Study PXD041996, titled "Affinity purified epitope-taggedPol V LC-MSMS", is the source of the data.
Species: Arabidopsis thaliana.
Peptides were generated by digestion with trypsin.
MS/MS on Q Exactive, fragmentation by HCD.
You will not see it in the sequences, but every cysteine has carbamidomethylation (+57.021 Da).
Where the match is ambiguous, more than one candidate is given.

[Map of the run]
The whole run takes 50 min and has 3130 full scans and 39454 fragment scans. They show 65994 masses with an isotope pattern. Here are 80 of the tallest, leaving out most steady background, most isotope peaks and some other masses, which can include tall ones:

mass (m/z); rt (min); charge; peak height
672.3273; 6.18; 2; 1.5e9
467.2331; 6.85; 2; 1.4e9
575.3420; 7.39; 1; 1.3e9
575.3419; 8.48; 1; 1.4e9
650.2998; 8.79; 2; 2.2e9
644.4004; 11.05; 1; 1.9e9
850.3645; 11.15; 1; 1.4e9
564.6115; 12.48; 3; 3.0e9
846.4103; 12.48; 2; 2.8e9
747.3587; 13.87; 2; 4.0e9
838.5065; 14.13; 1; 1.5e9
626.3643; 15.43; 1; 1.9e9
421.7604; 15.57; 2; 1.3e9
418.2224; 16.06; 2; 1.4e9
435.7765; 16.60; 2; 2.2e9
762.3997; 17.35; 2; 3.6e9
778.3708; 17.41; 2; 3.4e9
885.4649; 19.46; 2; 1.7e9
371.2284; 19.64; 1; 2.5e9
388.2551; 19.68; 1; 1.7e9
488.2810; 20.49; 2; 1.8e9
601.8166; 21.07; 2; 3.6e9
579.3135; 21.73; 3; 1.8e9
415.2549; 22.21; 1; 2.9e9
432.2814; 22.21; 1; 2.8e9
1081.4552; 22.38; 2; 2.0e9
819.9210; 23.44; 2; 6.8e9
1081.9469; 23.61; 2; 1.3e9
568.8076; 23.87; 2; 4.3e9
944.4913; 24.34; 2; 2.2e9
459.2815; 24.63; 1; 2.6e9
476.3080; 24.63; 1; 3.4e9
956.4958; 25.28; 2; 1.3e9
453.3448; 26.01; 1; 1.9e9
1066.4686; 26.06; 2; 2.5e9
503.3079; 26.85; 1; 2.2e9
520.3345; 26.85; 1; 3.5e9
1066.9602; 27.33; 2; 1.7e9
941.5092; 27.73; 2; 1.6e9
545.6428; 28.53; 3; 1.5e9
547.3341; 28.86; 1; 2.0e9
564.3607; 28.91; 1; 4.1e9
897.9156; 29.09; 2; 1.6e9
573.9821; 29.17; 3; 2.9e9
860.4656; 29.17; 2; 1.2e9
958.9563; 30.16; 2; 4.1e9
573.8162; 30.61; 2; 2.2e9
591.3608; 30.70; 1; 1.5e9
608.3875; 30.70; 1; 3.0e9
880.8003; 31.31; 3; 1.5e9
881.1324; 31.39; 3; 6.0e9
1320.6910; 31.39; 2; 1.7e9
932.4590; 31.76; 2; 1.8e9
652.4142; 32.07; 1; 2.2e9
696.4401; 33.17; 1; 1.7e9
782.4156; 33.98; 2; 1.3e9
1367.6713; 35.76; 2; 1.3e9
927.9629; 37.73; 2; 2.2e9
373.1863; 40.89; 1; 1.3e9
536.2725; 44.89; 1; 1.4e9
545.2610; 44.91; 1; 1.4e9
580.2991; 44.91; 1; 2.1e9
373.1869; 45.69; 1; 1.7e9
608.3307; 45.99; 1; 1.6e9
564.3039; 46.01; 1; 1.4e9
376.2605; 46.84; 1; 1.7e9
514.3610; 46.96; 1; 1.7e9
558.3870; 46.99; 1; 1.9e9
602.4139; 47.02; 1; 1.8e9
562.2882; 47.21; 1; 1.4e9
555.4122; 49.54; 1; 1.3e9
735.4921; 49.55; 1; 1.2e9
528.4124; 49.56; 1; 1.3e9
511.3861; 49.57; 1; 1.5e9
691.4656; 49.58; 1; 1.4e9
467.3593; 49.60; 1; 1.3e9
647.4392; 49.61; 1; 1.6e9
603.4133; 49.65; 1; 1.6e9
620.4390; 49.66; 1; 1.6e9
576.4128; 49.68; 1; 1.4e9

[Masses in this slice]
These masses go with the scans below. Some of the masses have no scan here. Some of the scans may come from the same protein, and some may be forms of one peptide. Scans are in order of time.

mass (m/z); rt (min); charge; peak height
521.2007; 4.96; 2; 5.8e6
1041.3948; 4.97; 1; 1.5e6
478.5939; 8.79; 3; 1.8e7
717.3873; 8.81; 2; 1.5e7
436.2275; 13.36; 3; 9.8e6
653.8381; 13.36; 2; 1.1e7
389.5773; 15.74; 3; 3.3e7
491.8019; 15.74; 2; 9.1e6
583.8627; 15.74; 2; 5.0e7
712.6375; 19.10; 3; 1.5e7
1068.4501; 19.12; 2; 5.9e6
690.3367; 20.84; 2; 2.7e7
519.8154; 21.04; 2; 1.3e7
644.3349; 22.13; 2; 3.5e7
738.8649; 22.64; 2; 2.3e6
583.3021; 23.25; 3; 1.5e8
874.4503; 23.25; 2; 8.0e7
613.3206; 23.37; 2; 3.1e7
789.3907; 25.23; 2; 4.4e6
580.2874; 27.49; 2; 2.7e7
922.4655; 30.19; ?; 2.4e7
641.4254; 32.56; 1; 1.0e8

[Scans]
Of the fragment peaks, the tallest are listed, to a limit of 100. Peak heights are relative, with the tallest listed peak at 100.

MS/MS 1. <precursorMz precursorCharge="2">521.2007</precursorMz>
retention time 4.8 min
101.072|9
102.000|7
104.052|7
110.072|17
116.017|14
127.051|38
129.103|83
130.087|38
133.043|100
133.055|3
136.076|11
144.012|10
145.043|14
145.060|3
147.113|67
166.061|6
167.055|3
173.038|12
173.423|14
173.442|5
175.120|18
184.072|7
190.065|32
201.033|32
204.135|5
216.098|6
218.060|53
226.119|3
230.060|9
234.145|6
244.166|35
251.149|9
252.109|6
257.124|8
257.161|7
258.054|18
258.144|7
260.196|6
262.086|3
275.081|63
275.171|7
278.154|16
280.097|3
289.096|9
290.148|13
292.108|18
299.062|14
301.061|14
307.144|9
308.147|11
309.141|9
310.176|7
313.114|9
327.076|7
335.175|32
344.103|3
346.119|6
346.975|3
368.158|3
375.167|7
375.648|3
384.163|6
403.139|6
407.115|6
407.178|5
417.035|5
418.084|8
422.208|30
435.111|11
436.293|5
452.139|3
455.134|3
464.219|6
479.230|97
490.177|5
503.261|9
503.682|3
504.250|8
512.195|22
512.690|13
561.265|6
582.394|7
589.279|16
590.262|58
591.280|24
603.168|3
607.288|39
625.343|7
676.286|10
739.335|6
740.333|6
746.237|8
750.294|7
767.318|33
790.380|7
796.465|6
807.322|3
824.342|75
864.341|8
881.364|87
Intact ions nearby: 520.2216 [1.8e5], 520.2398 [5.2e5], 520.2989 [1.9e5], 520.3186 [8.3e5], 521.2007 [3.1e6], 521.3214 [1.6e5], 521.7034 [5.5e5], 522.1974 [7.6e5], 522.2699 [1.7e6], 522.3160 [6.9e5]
Candidate peptides:
#1 CGGCQGSGMK | 0.99
Fragment assignments:
- 147.113: y1
- 278.154: y2
- 335.175: y3
- 422.208: y4
- 479.230: y5
- 607.288: y6
- 767.318: y7
- 384.163: y7^2+
- 824.342: y8
- 881.364: y9
- 218.060: b2
- 275.081: b3
- 435.111: b4
- 129.103: y1-18
- 130.087: y1-17
- 589.279: y6-18
- 590.262: y6-17
- 750.294: y7-17
- 375.648: y7-17^2+
- 864.341: y9-17
- 603.168: b6-17
- 746.237: b8-18
- 133.043: a1
- 190.065: a2
- 407.115: a4
- 512.195: precursor-18^2+
- 512.690: precursor-17^2+
- 127.051: int. GS-18
- 145.060: int. GS
- 289.096: int. CQ
- 346.119: int. GCQ
- 403.139: int. GGCQ
- 101.072: Q immonium
- 104.052: M immonium

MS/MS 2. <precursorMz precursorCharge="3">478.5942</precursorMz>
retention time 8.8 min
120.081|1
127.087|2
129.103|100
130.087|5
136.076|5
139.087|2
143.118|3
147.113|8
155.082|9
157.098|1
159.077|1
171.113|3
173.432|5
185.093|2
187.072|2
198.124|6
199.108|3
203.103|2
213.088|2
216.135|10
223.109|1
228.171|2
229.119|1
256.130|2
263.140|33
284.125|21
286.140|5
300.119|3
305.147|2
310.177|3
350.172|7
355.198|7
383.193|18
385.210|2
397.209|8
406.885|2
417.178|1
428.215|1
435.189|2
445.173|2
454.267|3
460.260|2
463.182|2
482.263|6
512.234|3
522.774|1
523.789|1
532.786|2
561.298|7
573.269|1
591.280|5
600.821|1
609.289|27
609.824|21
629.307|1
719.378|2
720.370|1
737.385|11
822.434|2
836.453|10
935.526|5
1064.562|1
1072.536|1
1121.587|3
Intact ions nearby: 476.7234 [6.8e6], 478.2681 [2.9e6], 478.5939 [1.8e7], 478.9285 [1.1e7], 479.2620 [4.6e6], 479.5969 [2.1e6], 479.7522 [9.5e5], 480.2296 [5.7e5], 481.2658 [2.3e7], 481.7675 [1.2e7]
Candidate peptides:
#1 SKPGEVVKPDSYK | 0.99
Fragment assignments:
- 147.113: y1
- 310.177: y2
- 397.209: y3
- 199.108: y3^2+
- 512.234: y4
- 609.289: y5
- 305.147: y5^2+
- 737.385: y6
- 836.453: y7
- 935.526: y8
- 1064.562: y9
- 532.786: y9^2+
- 1121.587: y10
- 561.298: y10^2+
- 609.824: y11^2+
- 406.885: y11^3+
- 216.135: b2
- 157.098: b3^2+
- 129.103: y1-18
- 130.087: y1-17
- 591.280: y5-18
- 719.378: y6-18
- 600.821: y11-18^2+
- 198.124: b2-18
- 284.125: int. PGE
- 286.140: int. GEV
- 300.119: int. PDS
- 383.193: int. PGEV
- 385.210: int. GEVV
- 428.215: int. KPDS
- 463.182: int. PDSY
- 482.263: int. PGEVV
- 136.076: Y immonium

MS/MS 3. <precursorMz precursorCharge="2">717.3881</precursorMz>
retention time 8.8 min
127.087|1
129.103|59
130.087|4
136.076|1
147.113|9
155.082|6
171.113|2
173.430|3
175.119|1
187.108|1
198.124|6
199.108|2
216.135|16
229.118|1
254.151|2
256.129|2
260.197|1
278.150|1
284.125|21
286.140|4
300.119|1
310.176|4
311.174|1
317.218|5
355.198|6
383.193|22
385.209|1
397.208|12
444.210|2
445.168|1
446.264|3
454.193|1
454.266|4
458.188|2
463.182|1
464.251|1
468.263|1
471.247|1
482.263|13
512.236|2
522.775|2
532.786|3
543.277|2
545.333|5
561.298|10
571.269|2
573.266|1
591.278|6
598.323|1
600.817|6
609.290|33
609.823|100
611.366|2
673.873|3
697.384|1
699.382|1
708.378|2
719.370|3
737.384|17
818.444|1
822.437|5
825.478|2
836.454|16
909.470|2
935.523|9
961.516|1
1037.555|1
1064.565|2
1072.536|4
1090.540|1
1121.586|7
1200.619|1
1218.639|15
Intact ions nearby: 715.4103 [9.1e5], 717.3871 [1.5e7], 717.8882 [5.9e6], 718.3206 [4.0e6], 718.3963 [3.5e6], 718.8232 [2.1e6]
Same neutral mass as scan 2, at another charge and at about the same time. Shared peaks include that scan's y6, y7, y8, y9, y9^2+, y10, y10^2+ and y11^2+.
Candidate peptides:
#1 SKPGEVVKPDSYK | 0.99
Fragment assignments:
- 147.113: y1
- 310.176: y2
- 397.208: y3
- 512.236: y4
- 609.290: y5
- 737.384: y6
- 836.454: y7
- 935.523: y8
- 468.263: y8^2+
- 1064.565: y9
- 532.786: y9^2+
- 1121.586: y10
- 561.298: y10^2+
- 1218.639: y11
- 609.823: y11^2+
- 673.873: y12^2+
- 216.135: b2
- 598.323: b6
- 697.384: b7
- 825.478: b8
- 1037.555: b10
- 129.103: y1-18
- 130.087: y1-17
- 591.278: y5-18
- 719.370: y6-18
- 818.444: y7-18
- 1200.619: y11-18
- 600.817: y11-18^2+
- 198.124: b2-18
- 199.108: b2-17
- 708.378: precursor-18^2+
- 127.087: int. PG-28
- 155.082: int. PG
- 229.118: int. EV
- 284.125: int. PGE
- 286.140: int. GEV
- 300.119: int. PDS
- 383.193: int. PGEV
- 385.209: int. GEVV
- 463.182: int. PDSY
- 482.263: int. PGEVV
- 136.076: Y immonium

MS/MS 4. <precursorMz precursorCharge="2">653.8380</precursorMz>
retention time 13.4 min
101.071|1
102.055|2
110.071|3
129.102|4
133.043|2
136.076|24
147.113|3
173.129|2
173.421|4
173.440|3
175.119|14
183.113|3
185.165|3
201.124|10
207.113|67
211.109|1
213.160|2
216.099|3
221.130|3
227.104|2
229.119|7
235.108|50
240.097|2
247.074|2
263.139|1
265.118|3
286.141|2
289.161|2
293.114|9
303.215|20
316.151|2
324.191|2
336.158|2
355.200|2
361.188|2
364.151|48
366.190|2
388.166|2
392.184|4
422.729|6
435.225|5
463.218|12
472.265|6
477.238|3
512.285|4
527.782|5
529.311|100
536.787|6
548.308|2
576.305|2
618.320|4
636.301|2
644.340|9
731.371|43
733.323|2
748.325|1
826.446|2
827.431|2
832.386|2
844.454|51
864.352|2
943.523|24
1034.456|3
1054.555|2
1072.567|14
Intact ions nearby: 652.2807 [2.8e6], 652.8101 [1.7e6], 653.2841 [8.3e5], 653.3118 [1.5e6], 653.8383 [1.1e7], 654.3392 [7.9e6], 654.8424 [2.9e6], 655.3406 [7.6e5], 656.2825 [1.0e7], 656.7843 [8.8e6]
Candidate peptides:
#1 AYEVLSDPEKR | 0.99
Fragment assignments:
- 175.119: y1
- 303.215: y2
- 529.311: y4
- 644.340: y5
- 731.371: y6
- 366.190: y6^2+
- 844.454: y7
- 422.729: y7^2+
- 943.523: y8
- 472.265: y8^2+
- 1072.567: y9
- 536.787: y9^2+
- 618.320: y10^2+
- 235.108: b2
- 364.151: b3
- 463.218: b4
- 576.305: b5
- 512.285: y4-17
- 826.446: y7-18
- 827.431: y7-17
- 1054.555: y9-18
- 527.782: y9-18^2+
- 207.113: a2
- 336.158: a3
- 435.225: a4
- 548.308: a5
- 173.129: int. LS-28
- 183.113: int. LS-18
- 185.165: int. VL-28
- 201.124: int. LS
- 211.109: int. EV-18
- 213.160: int. VL
- 227.104: int. PE
- 229.119: int. EV
- 265.118: int. YE-28
- 293.114: int. YE
- 316.151: int. LSD
- 355.200: int. PEK
- 392.184: int. YEV
- 102.055: E immonium
- 136.076: Y immonium

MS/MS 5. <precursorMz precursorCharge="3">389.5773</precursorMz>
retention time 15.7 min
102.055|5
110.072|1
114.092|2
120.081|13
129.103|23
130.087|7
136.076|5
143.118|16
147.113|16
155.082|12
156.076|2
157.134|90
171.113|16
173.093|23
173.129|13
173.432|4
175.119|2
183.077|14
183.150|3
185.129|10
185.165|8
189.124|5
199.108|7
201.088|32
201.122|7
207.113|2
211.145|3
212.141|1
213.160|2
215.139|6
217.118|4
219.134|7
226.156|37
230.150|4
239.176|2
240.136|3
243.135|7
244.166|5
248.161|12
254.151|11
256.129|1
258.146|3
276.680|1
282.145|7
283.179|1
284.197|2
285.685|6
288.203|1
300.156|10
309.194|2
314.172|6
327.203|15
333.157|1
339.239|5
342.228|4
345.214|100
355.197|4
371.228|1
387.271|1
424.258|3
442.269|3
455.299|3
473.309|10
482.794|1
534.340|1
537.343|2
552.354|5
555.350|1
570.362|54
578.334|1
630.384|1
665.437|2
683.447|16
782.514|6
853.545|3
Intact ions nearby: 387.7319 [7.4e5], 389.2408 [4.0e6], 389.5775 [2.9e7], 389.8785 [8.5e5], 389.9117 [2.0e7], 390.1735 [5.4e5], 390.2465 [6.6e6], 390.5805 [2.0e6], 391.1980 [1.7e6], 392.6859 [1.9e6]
Candidate peptides:
#1 AIEAVLPKPTK | 0.99
Fragment assignments:
- 147.113: y1
- 248.161: y2
- 345.214: y3
- 473.309: y4
- 570.362: y5
- 285.685: y5^2+
- 683.447: y6
- 342.228: y6^2+
- 782.514: y7
- 853.545: y8
- 185.129: b2
- 314.172: b3
- 129.103: y1-18
- 130.087: y1-17
- 230.150: y2-18
- 327.203: y3-18
- 455.299: y4-18
- 552.354: y5-18
- 276.680: y5-18^2+
- 665.437: y6-18
- 482.794: y9-18^2+
- 157.134: a2
- 143.118: int. AV-28
- 171.113: int. AV
- 173.093: int. EA-28
- 183.077: int. EA-18
- 183.150: int. LP-28
- 185.165: int. VL-28
- 199.108: int. PT
- 201.088: int. EA
- 211.145: int. LP
- 213.160: int. VL
- 215.139: int. IE-28
- 226.156: int. PK
- 243.135: int. IE
- 282.145: int. EAV-18
- 284.197: int. AVL
- 300.156: int. EAV
- 339.239: int. LPK
- 424.258: int. PKPT
- 102.055: E immonium

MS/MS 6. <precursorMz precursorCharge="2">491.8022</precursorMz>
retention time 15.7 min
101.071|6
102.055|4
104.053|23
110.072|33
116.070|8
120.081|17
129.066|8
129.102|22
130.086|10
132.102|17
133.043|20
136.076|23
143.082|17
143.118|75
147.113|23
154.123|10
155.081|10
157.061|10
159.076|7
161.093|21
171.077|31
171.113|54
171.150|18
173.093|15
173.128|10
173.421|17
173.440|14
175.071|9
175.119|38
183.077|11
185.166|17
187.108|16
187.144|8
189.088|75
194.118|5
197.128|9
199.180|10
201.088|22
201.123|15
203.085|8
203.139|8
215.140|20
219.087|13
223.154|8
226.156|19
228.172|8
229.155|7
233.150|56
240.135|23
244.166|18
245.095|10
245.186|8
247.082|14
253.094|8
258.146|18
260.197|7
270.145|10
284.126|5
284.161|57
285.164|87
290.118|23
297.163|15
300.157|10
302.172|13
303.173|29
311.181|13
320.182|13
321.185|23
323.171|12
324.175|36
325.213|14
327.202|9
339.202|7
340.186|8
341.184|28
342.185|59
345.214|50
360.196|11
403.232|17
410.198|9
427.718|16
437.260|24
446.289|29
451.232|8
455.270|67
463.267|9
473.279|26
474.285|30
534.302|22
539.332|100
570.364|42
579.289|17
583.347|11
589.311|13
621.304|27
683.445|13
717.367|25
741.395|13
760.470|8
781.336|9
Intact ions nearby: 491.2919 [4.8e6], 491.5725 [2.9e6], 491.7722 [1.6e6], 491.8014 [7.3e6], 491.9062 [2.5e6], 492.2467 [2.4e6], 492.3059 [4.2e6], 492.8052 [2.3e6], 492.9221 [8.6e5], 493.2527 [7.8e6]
Relative to scan 5, this peptide measures about 184.12 Da lighter. The two peak together, so the shorter may have broken off the longer in the ion source. Recurring here: that scan's y1, y3, y5 and y6.
Candidate peptides:
#1 EAVLPKPTK | 0.60
#2 anything else | 0.40
Fragment assignments:
- 147.113: y1
- 345.214: y3
- 570.364: y5
- 683.445: y6
- 201.088: b2
- 300.157: b3
- 129.102: y1-18
- 130.086: y1-17
- 327.202: y3-18
- 183.077: b2-18
- 311.181: b6-17^2+
- 102.055: a1
- 173.093: a2

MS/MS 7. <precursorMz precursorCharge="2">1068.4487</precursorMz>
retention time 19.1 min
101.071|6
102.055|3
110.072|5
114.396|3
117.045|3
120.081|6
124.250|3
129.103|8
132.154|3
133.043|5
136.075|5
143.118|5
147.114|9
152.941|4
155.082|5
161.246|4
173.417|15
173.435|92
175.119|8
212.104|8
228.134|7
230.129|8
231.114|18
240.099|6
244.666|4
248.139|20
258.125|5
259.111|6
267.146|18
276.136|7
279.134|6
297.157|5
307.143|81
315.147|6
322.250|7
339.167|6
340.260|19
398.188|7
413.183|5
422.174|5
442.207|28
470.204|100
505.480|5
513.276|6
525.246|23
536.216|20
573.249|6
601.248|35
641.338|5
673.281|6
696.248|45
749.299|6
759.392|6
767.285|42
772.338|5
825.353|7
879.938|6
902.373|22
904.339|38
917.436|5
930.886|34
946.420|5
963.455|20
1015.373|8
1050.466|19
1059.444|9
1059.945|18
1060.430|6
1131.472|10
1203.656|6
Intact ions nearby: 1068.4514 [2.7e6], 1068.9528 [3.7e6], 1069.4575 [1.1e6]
Candidate peptides:
#1 QFGPGMMQQVQHACNDCK | 0.99
Fragment assignments:
- 147.114: y1
- 307.143: y2
- 422.174: y3
- 536.216: y4
- 696.248: y5
- 767.285: y6
- 904.339: y7
- 1131.472: y9
- 902.373: y15^2+
- 930.886: y16^2+
- 276.136: b2
- 129.103: y1-18
- 1015.373: y8-17
- 258.125: b2-18
- 259.111: b2-17
- 315.147: b3-18
- 413.183: b4-17
- 470.204: b5-17
- 601.248: b6-17
- 101.071: a1
- 248.139: a2
- 1059.444: precursor-18^2+
- 1059.945: precursor-17^2+
- 155.082: int. GP
- 212.104: int. GPG
- 228.134: int. QV
- 673.281: int. PGMMQQ
- 110.072: H immonium
- 120.081: F immonium
- 133.043: C(cam) immonium

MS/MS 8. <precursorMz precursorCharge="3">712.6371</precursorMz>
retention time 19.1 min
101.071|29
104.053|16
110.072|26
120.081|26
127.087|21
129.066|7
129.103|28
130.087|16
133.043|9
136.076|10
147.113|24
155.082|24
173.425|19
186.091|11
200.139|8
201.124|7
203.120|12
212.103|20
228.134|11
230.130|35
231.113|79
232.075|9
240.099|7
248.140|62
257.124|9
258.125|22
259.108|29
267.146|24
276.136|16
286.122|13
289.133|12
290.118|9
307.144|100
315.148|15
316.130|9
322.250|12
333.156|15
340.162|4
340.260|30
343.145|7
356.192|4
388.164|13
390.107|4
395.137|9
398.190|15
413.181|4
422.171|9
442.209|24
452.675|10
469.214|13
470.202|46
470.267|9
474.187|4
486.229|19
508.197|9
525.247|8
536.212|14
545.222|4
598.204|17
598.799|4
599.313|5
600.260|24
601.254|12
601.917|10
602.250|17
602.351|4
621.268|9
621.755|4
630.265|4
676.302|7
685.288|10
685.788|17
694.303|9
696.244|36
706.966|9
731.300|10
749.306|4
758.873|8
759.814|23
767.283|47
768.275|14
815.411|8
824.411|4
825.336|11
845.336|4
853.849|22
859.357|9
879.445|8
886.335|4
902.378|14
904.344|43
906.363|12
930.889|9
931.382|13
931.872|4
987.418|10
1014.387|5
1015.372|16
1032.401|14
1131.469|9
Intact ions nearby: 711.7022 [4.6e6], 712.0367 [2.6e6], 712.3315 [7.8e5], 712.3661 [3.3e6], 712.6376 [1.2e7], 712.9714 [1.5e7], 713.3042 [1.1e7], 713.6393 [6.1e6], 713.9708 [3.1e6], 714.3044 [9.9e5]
The same neutral mass as scan 7, in a different charge state and at about the same time. The peaks in common include that scan's y3, y4, y5, y6, y7, y9, y15^2+ and y16^2+.
Candidate peptides:
#1 QFGPGMMQQVQHACNDCK | 0.99
Fragment assignments:
- 147.113: y1
- 307.144: y2
- 422.171: y3
- 536.212: y4
- 696.244: y5
- 767.283: y6
- 904.344: y7
- 452.675: y7^2+
- 1032.401: y8
- 1131.469: y9
- 630.265: y10^2+
- 694.303: y11^2+
- 759.814: y12^2+
- 825.336: y13^2+
- 853.849: y14^2+
- 902.378: y15^2+
- 601.917: y15^3+
- 930.889: y16^2+
- 276.136: b2
- 333.156: b3
- 749.306: b7
- 129.103: y1-18
- 130.087: y1-17
- 289.133: y2-18
- 290.118: y2-17
- 886.335: y7-18
- 1014.387: y8-18
- 1015.372: y8-17
- 508.197: y8-17^2+
- 621.268: y10-18^2+
- 621.755: y10-17^2+
- 685.288: y11-18^2+
- 685.788: y11-17^2+
- 845.336: y14-17^2+
- 258.125: b2-18
- 259.108: b2-17
- 315.148: b3-18
- 316.130: b3-17
- 413.181: b4-17
- 469.214: b5-18
- 470.202: b5-17
- 600.260: b6-18
- 601.254: b6-17
- 731.300: b7-18
- 859.357: b8-18
- 987.418: b9-18
- 676.302: b12-18^2+
- 101.071: a1
- 248.140: a2
- 706.966: precursor-17^3+
- 127.087: int. GP-28
- 155.082: int. GP
- 200.139: int. QV-28
- 212.103: int. GPG
- 228.134: int. QV
- 232.075: int. AC
- 257.124: int. QQ
- 286.122: int. PGM
- 343.145: int. GPGM
- 356.192: int. QQV
- 388.164: int. MQQ
- 390.107: int. CND
- 545.222: int. PGMMQ
- 104.053: M immonium
- 110.072: H immonium
- 120.081: F immonium
- 133.043: C(cam) immonium
- 602.250: y15^3+ iso1

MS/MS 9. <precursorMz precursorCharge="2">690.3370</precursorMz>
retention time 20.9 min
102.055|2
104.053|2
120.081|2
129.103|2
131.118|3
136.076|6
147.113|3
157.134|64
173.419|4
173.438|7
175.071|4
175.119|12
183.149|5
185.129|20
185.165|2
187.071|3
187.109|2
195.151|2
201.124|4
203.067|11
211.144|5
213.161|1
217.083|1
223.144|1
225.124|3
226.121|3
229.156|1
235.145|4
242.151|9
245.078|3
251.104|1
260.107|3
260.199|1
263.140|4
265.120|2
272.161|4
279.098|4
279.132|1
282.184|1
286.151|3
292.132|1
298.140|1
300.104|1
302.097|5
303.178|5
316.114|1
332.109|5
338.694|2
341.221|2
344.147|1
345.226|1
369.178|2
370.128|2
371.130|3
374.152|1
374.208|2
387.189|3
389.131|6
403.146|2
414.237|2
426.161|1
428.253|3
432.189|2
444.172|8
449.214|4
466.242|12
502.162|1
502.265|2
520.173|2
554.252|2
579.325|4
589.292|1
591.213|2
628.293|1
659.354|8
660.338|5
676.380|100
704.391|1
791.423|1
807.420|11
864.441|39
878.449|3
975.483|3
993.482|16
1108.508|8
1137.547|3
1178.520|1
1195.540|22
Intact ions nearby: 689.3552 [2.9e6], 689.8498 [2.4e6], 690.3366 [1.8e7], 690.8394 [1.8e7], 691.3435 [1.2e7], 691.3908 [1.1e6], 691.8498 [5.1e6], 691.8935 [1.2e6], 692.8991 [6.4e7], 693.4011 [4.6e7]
Candidate peptides:
#1 AISDEGMPIYQR | 0.99
Fragment assignments:
- 175.119: y1
- 303.178: y2
- 466.242: y3
- 579.325: y4
- 676.380: y5
- 807.420: y6
- 864.441: y7
- 993.482: y8
- 1108.508: y9
- 1195.540: y10
- 185.129: b2
- 272.161: b3
- 387.189: b4
- 286.151: y2-17
- 449.214: y3-17
- 659.354: y5-17
- 975.483: y8-18
- 1178.520: y10-17
- 369.178: b4-18
- 157.134: a2
- 175.071: int. SD-28
- 183.149: int. PI-28
- 187.071: int. EG
- 201.124: int. IS
- 203.067: int. SD
- 211.144: int. PI
- 217.083: int. DE-28
- 245.078: int. DE
- 292.132: int. YQ
- 302.097: int. DEG
- 332.109: int. SDE
- 374.208: int. PIY
- 389.131: int. SDEG
- 502.265: int. PIYQ
- 102.055: E immonium
- 104.053: M immonium
- 136.076: Y immonium

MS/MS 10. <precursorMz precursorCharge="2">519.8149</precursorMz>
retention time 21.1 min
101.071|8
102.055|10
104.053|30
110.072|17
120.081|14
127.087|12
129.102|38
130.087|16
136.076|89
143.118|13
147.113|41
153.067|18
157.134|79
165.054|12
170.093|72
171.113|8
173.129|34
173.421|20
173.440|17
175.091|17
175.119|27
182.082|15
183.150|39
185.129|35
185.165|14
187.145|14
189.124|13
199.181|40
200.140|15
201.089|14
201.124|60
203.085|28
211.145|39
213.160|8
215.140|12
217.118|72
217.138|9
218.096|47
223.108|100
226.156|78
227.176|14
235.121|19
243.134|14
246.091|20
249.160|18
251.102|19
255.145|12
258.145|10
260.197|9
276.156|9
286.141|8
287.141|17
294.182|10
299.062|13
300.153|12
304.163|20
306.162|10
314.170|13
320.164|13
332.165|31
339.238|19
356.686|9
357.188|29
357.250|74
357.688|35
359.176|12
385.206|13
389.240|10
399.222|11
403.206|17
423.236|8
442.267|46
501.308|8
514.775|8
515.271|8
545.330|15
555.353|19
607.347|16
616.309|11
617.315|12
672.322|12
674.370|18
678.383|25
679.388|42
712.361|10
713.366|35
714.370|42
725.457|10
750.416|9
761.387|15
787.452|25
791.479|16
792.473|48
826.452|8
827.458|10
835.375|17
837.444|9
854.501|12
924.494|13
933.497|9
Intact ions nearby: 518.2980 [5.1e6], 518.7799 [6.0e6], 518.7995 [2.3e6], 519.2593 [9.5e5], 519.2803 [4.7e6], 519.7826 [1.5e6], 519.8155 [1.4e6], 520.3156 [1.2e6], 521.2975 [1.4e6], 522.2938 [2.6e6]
Relative to scan 5, the neutral mass is about 128.09 Da lighter. The peaks in common include that scan's b2 and b3. Shifted by that mass: that scan's y3 to 217.118 (y2 here), y5 to 442.267 (y4 here), y6 to 555.353 (y5 here), y8 to 725.457 (y7 here).
Candidate peptides:
#1 AIEAVLPKPT | 0.75
#2 anything else | 0.25
Fragment assignments:
- 217.118: y2
- 442.267: y4
- 555.353: y5
- 725.457: y7
- 854.501: y8
- 185.129: b2
- 314.170: b3
- 385.206: b4
- 102.055: y1-18
- 157.134: a2

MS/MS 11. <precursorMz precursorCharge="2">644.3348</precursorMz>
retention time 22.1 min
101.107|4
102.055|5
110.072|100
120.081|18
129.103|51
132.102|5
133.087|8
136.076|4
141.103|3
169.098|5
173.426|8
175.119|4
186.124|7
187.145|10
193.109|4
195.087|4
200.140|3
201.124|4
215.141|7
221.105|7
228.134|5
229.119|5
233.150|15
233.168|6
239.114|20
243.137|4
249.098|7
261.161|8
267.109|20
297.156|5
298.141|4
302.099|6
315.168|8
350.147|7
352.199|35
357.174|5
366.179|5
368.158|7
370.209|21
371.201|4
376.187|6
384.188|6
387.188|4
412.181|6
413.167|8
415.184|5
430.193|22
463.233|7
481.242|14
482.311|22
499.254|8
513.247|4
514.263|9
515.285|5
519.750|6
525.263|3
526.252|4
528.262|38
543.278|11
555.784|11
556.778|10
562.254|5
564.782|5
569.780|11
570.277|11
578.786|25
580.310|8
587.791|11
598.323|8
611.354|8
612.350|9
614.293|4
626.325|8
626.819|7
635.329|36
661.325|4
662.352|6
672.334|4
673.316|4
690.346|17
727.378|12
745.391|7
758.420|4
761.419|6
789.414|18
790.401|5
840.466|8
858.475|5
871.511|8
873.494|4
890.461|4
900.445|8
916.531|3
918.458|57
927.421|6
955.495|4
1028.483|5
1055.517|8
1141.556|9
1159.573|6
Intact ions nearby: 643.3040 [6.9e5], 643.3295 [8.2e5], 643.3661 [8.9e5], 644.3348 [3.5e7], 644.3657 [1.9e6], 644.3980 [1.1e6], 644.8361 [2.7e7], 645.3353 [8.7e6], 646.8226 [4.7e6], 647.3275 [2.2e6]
Candidate peptides:
#1 KGEDLFVEHTI | 0.50
#2 KGEDLFVEHTL | 0.50
Fragment assignments for the leading candidate:
- 132.102: y1
- 233.150: y2
- 370.209: y3
- 499.254: y4
- 598.323: y5
- 745.391: y6
- 858.475: y7
- 1159.573: y10
- 186.124: b2
- 315.168: b3
- 430.193: b4
- 543.278: b5
- 690.346: b6
- 789.414: b7
- 918.458: b8
- 1055.517: b9
- 528.262: b9^2+
- 578.786: b10^2+
- 215.141: y2-18
- 352.199: y3-18
- 481.242: y4-18
- 580.310: y5-18
- 727.378: y6-18
- 840.466: y7-18
- 955.495: y8-18
- 1141.556: y10-18
- 169.098: b2-17
- 297.156: b3-18
- 298.141: b3-17
- 412.181: b4-18
- 413.167: b4-17
- 525.263: b5-18
- 526.252: b5-17
- 672.334: b6-18
- 673.316: b6-17
- 900.445: b8-18
- 519.750: b9-17^2+
- 569.780: b10-18^2+
- 570.277: b10-17^2+
- 101.107: a1
- 515.285: a5
- 662.352: a6
- 761.419: a7
- 890.461: a8
- 635.329: precursor-18^2+
- 201.124: int. DL-28
- 221.105: int. HT-18
- 229.119: int. DL
- 239.114: int. HT
- 249.098: int. EH-18
- 261.161: int. LF
- 267.109: int. EH
- 302.099: int. GED
- 350.147: int. EHT-18
- 366.179: int. VEH
- 368.158: int. EHT
- 376.187: int. DLF
- 415.184: int. GEDL
- 513.247: int. FVEH
- 102.055: E immonium
- 110.072: H immonium
- 120.081: F immonium

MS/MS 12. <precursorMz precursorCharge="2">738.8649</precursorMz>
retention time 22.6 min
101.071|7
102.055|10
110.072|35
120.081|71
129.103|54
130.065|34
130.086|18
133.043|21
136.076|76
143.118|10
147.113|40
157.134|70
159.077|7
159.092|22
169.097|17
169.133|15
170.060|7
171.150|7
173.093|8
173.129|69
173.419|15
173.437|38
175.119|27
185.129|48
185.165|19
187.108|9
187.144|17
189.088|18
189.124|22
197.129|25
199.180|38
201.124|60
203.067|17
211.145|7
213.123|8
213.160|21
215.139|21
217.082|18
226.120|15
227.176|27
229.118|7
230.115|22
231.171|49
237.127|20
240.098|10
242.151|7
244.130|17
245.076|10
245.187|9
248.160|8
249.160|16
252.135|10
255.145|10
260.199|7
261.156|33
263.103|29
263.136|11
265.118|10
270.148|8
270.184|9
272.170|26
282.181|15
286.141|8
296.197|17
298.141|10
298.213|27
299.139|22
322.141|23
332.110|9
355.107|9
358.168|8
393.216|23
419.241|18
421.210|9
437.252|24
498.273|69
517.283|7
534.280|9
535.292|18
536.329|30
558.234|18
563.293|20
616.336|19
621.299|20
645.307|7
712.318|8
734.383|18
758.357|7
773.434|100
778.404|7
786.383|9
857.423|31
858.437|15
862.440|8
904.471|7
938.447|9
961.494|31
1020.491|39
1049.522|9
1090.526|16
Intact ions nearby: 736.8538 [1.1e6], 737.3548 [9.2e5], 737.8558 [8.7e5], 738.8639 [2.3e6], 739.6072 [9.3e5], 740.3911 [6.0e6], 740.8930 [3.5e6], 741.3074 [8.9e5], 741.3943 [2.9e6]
Relative to scan 9, this peptide measures about 97.06 Da heavier. The peaks in common include that scan's b2. Moved by the same mass: scan 9's y1 to 272.170 (y2 here), y3 to 563.293 (y4 here), y5 to 773.434 (y6 here), y6 to 904.471 (y7 here), y7 to 961.494 (y8 here).
Candidate peptides:
#1 AISDEGMPIYQRP | 0.99
Fragment assignments:
- 272.170: y2
- 563.293: y4
- 773.434: y6
- 904.471: y7
- 961.494: y8
- 1090.526: y9
- 185.129: b2
- 255.145: y2-17
- 157.134: a2
- 101.071: Q immonium
- 102.055: E immonium
- 136.076: Y immonium

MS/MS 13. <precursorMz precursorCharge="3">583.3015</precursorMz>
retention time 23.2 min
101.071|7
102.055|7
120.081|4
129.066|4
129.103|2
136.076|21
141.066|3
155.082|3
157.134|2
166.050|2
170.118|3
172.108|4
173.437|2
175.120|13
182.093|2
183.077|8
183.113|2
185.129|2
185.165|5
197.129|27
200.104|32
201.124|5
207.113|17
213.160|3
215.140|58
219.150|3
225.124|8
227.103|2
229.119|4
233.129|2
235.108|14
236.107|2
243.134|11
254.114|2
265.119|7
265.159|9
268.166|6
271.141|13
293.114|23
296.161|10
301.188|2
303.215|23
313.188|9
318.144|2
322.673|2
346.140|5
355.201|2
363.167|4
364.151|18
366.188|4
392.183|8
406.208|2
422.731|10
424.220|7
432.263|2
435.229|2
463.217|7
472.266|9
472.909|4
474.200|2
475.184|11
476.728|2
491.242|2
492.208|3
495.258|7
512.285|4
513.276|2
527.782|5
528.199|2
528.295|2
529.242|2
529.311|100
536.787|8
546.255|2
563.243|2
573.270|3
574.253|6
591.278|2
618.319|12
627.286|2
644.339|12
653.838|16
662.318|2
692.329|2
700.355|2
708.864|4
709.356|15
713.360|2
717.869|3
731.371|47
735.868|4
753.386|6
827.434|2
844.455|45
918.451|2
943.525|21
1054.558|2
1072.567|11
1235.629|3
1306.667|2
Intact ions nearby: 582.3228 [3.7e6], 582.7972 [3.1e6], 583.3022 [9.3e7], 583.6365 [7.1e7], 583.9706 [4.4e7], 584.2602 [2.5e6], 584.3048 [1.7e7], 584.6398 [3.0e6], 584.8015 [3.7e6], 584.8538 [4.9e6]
Against scan 4, the neutral mass is about 441.22 Da heavier. Shared peaks include scan 4's y6^2+, y7, y7^2+, y8, y8^2+, y9, y9^2+ and y10^2+.
Candidate peptides:
#1 ELAQAYEVLSDPEKR | 0.99
Fragment assignments:
- 175.120: y1
- 303.215: y2
- 529.311: y4
- 265.159: y4^2+
- 644.339: y5
- 322.673: y5^2+
- 731.371: y6
- 366.188: y6^2+
- 844.455: y7
- 422.731: y7^2+
- 943.525: y8
- 472.266: y8^2+
- 1072.567: y9
- 536.787: y9^2+
- 1235.629: y10
- 618.319: y10^2+
- 1306.667: y11
- 653.838: y11^2+
- 717.869: y12^2+
- 753.386: y13^2+
- 243.134: b2
- 512.285: y4-17
- 713.360: y6-18
- 827.434: y7-17
- 1054.558: y9-18
- 527.782: y9-18^2+
- 708.864: y12-18^2+
- 709.356: y12-17^2+
- 225.124: b2-18
- 296.161: b3-18
- 424.220: b4-18
- 495.258: b5-18
- 102.055: a1
- 215.140: a2
- 157.134: int. LA-28
- 172.108: int. AQ-28
- 183.113: int. LS-18
- 185.129: int. LA
- 185.165: int. VL-28
- 200.104: int. AQ
- 201.124: int. LS
- 207.113: int. AY-28
- 213.160: int. VL
- 227.103: int. PE
- 229.119: int. EV
- 235.108: int. AY
- 265.119: int. YE-28
- 271.141: int. AQA
- 293.114: int. YE
- 313.188: int. LAQ
- 346.140: int. AYE-18
- 355.201: int. PEK
- 363.167: int. QAY
- 364.151: int. AYE
- 392.183: int. YEV
- 463.217: int. AYEV
- 492.208: int. QAYE
- 101.071: Q immonium
- 136.076: Y immonium

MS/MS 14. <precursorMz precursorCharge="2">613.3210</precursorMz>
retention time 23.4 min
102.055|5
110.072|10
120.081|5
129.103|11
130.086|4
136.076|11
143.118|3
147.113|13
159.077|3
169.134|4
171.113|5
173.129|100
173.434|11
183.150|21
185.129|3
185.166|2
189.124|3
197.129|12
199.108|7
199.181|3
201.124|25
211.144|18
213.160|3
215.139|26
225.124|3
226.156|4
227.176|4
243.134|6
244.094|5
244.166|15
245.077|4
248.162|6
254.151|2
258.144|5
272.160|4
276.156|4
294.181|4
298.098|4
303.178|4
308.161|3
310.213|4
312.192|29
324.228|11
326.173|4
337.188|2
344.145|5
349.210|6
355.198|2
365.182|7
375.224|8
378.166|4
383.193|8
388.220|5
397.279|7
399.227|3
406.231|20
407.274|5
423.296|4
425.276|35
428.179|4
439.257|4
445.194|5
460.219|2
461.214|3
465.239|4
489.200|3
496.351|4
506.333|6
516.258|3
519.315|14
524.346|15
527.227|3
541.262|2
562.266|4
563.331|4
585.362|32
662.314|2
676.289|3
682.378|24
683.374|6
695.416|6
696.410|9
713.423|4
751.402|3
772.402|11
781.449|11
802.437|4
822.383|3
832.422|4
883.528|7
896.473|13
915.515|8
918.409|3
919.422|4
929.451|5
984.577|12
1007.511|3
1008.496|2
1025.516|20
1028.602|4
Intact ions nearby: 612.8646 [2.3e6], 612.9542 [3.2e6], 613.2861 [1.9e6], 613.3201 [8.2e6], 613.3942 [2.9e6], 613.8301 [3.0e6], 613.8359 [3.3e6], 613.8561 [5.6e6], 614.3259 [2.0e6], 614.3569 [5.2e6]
Candidate peptides:
#1 SLEDVYLGTTK | 0.99
Fragment assignments:
- 147.113: y1
- 248.162: y2
- 349.210: y3
- 406.231: y4
- 519.315: y5
- 682.378: y6
- 781.449: y7
- 896.473: y8
- 1025.516: y9
- 201.124: b2
- 445.194: b4
- 129.103: y1-18
- 130.086: y1-17
- 388.220: y4-18
- 1007.511: y9-18
- 1008.496: y9-17
- 173.129: a2
- 254.151: int. LGT-18
- 272.160: int. LGT
- 344.145: int. EDV
- 378.166: int. DVY
- 102.055: E immonium
- 136.076: Y immonium

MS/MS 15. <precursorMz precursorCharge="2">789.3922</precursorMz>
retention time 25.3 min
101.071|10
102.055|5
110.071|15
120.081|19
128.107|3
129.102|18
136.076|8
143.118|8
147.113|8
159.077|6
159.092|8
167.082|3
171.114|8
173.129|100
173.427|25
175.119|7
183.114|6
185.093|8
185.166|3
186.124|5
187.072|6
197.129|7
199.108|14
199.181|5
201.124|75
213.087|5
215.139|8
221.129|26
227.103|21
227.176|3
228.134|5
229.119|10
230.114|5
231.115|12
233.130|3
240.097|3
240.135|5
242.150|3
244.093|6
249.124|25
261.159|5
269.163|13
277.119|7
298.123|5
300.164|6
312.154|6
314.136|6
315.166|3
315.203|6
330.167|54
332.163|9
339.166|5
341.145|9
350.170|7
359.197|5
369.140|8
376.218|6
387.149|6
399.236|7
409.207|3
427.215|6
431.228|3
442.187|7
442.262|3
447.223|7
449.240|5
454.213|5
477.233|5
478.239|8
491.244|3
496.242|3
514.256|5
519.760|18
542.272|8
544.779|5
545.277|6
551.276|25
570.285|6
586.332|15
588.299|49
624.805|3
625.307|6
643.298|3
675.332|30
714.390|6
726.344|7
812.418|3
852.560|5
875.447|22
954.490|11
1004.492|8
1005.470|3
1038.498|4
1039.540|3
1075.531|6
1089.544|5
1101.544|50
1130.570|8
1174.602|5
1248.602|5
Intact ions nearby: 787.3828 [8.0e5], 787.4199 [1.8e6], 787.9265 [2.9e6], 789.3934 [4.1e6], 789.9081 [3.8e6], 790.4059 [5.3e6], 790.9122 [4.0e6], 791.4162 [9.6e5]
Candidate peptides:
#1 TVEFPESLSPDQTK | 0.99
Fragment assignments:
- 147.113: y1
- 376.218: y3
- 491.244: y4
- 588.299: y5
- 675.332: y6
- 875.447: y8
- 1004.492: y9
- 1101.544: y10
- 551.276: y10^2+
- 1248.602: y11
- 624.805: y11^2+
- 201.124: b2
- 330.167: b3
- 477.233: b4
- 129.102: y1-18
- 359.197: y3-17
- 570.285: y5-18
- 542.272: y10-18^2+
- 183.114: b2-18
- 312.154: b3-18
- 173.129: a2
- 449.240: a4
- 167.082: int. SP-18
- 185.093: int. SP
- 199.108: int. PE-28
- 213.087: int. PD
- 227.103: int. PE
- 229.119: int. VE
- 230.114: int. QT
- 244.093: int. DQ
- 249.124: int. EF-28
- 277.119: int. EF
- 314.136: int. PES
- 341.145: int. PDQ
- 101.071: Q immonium
- 102.055: E immonium
- 120.081: F immonium

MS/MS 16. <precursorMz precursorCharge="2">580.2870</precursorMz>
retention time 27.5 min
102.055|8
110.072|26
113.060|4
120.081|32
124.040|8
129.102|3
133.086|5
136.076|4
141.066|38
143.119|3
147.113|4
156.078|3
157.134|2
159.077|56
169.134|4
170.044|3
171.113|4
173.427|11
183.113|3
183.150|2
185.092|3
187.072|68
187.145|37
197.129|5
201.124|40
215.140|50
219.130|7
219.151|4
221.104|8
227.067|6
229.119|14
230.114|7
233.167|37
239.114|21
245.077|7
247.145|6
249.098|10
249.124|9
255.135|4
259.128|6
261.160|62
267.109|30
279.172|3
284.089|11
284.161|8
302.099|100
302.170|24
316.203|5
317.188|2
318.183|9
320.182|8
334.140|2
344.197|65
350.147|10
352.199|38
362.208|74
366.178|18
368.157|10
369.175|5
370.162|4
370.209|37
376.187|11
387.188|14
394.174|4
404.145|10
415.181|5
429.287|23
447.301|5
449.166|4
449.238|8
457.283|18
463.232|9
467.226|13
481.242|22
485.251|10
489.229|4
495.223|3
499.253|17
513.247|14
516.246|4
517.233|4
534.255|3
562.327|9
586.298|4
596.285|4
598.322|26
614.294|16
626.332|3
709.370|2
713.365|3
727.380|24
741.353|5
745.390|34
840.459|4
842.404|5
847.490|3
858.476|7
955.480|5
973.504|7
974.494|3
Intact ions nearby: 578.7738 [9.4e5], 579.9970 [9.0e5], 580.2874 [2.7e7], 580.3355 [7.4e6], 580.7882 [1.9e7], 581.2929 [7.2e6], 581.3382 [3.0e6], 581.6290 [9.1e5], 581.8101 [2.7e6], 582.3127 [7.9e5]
Candidate peptides:
#1 GEDLFVEHTI | 0.50
#2 GEDLFVEHTL | 0.50
Fragment assignments for the leading candidate:
- 370.209: y3
- 499.253: y4
- 598.322: y5
- 745.390: y6
- 858.476: y7
- 973.504: y8
- 187.072: b2
- 302.099: b3
- 415.181: b4
- 215.140: y2-18
- 352.199: y3-18
- 481.242: y4-18
- 727.380: y6-18
- 840.459: y7-18
- 284.089: b3-18
- 159.077: a2
- 387.188: a4
- 350.147: int. EHT-18
- 366.178: int. VEH
- 368.157: int. EHT
- 376.187: int. DLF
- 467.226: int. VEHT
- 513.247: int. FVEH
- 102.055: E immonium
- 110.072: H immonium
- 120.081: F immonium

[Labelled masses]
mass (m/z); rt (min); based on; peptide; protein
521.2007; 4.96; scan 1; CGGCQGSGMK; ATJ2 (or a close relative)
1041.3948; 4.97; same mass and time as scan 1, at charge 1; CGGCQGSGMK; ATJ2 (or a close relative)
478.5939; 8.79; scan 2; SKPGEVVKPDSYK; ATJ2
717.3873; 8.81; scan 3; SKPGEVVKPDSYK; ATJ2
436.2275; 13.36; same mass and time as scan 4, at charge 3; AYEVLSDPEKR; ATJ2 (or a close relative)
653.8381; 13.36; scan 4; AYEVLSDPEKR; ATJ2 (or a close relative)
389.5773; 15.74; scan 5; AIEAVLPKPTK; ATJ2
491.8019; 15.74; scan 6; EAVLPKPTK (uncertain); ATJ2, if the peptide is right
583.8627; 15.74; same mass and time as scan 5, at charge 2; AIEAVLPKPTK; ATJ2
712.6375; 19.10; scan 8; QFGPGMMQQVQHACNDCK; ATJ2
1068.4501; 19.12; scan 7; QFGPGMMQQVQHACNDCK; ATJ2
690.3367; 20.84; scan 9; AISDEGMPIYQR; ATJ2 (or a close relative)
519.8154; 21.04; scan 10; AIEAVLPKPT (uncertain); ATJ2, if the peptide is right
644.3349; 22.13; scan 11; KGEDLFVEHTI (I or L uncertain); ATJ2 (or a close relative)
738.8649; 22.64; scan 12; AISDEGMPIYQRP; ATJ2 (or a close relative)
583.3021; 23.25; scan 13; ELAQAYEVLSDPEKR; ATJ2 (or a close relative)
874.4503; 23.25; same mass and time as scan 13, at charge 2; ELAQAYEVLSDPEKR; ATJ2 (or a close relative)
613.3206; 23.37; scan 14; SLEDVYLGTTK; ATJ2
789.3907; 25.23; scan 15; TVEFPESLSPDQTK; ATJ2
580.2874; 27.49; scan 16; GEDLFVEHTI (I or L uncertain); ATJ2 (or a close relative)
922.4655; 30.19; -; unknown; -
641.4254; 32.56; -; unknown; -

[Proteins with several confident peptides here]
- Scans 1, 2, 3, 4, 5, 7, 8, 9, 11, 12, 13, 14, 15 and 16: 12 peptides of Chaperone protein dnaJ 2 (ATJ2, P42825). These scans cover residues 54-68, 129-139, 165-174, 179-196, 269-279, 304-329 and 340-364 of its 419 residues. 7 of the peptides could also come from a close relative. Scans 6 and 10 may belong here too.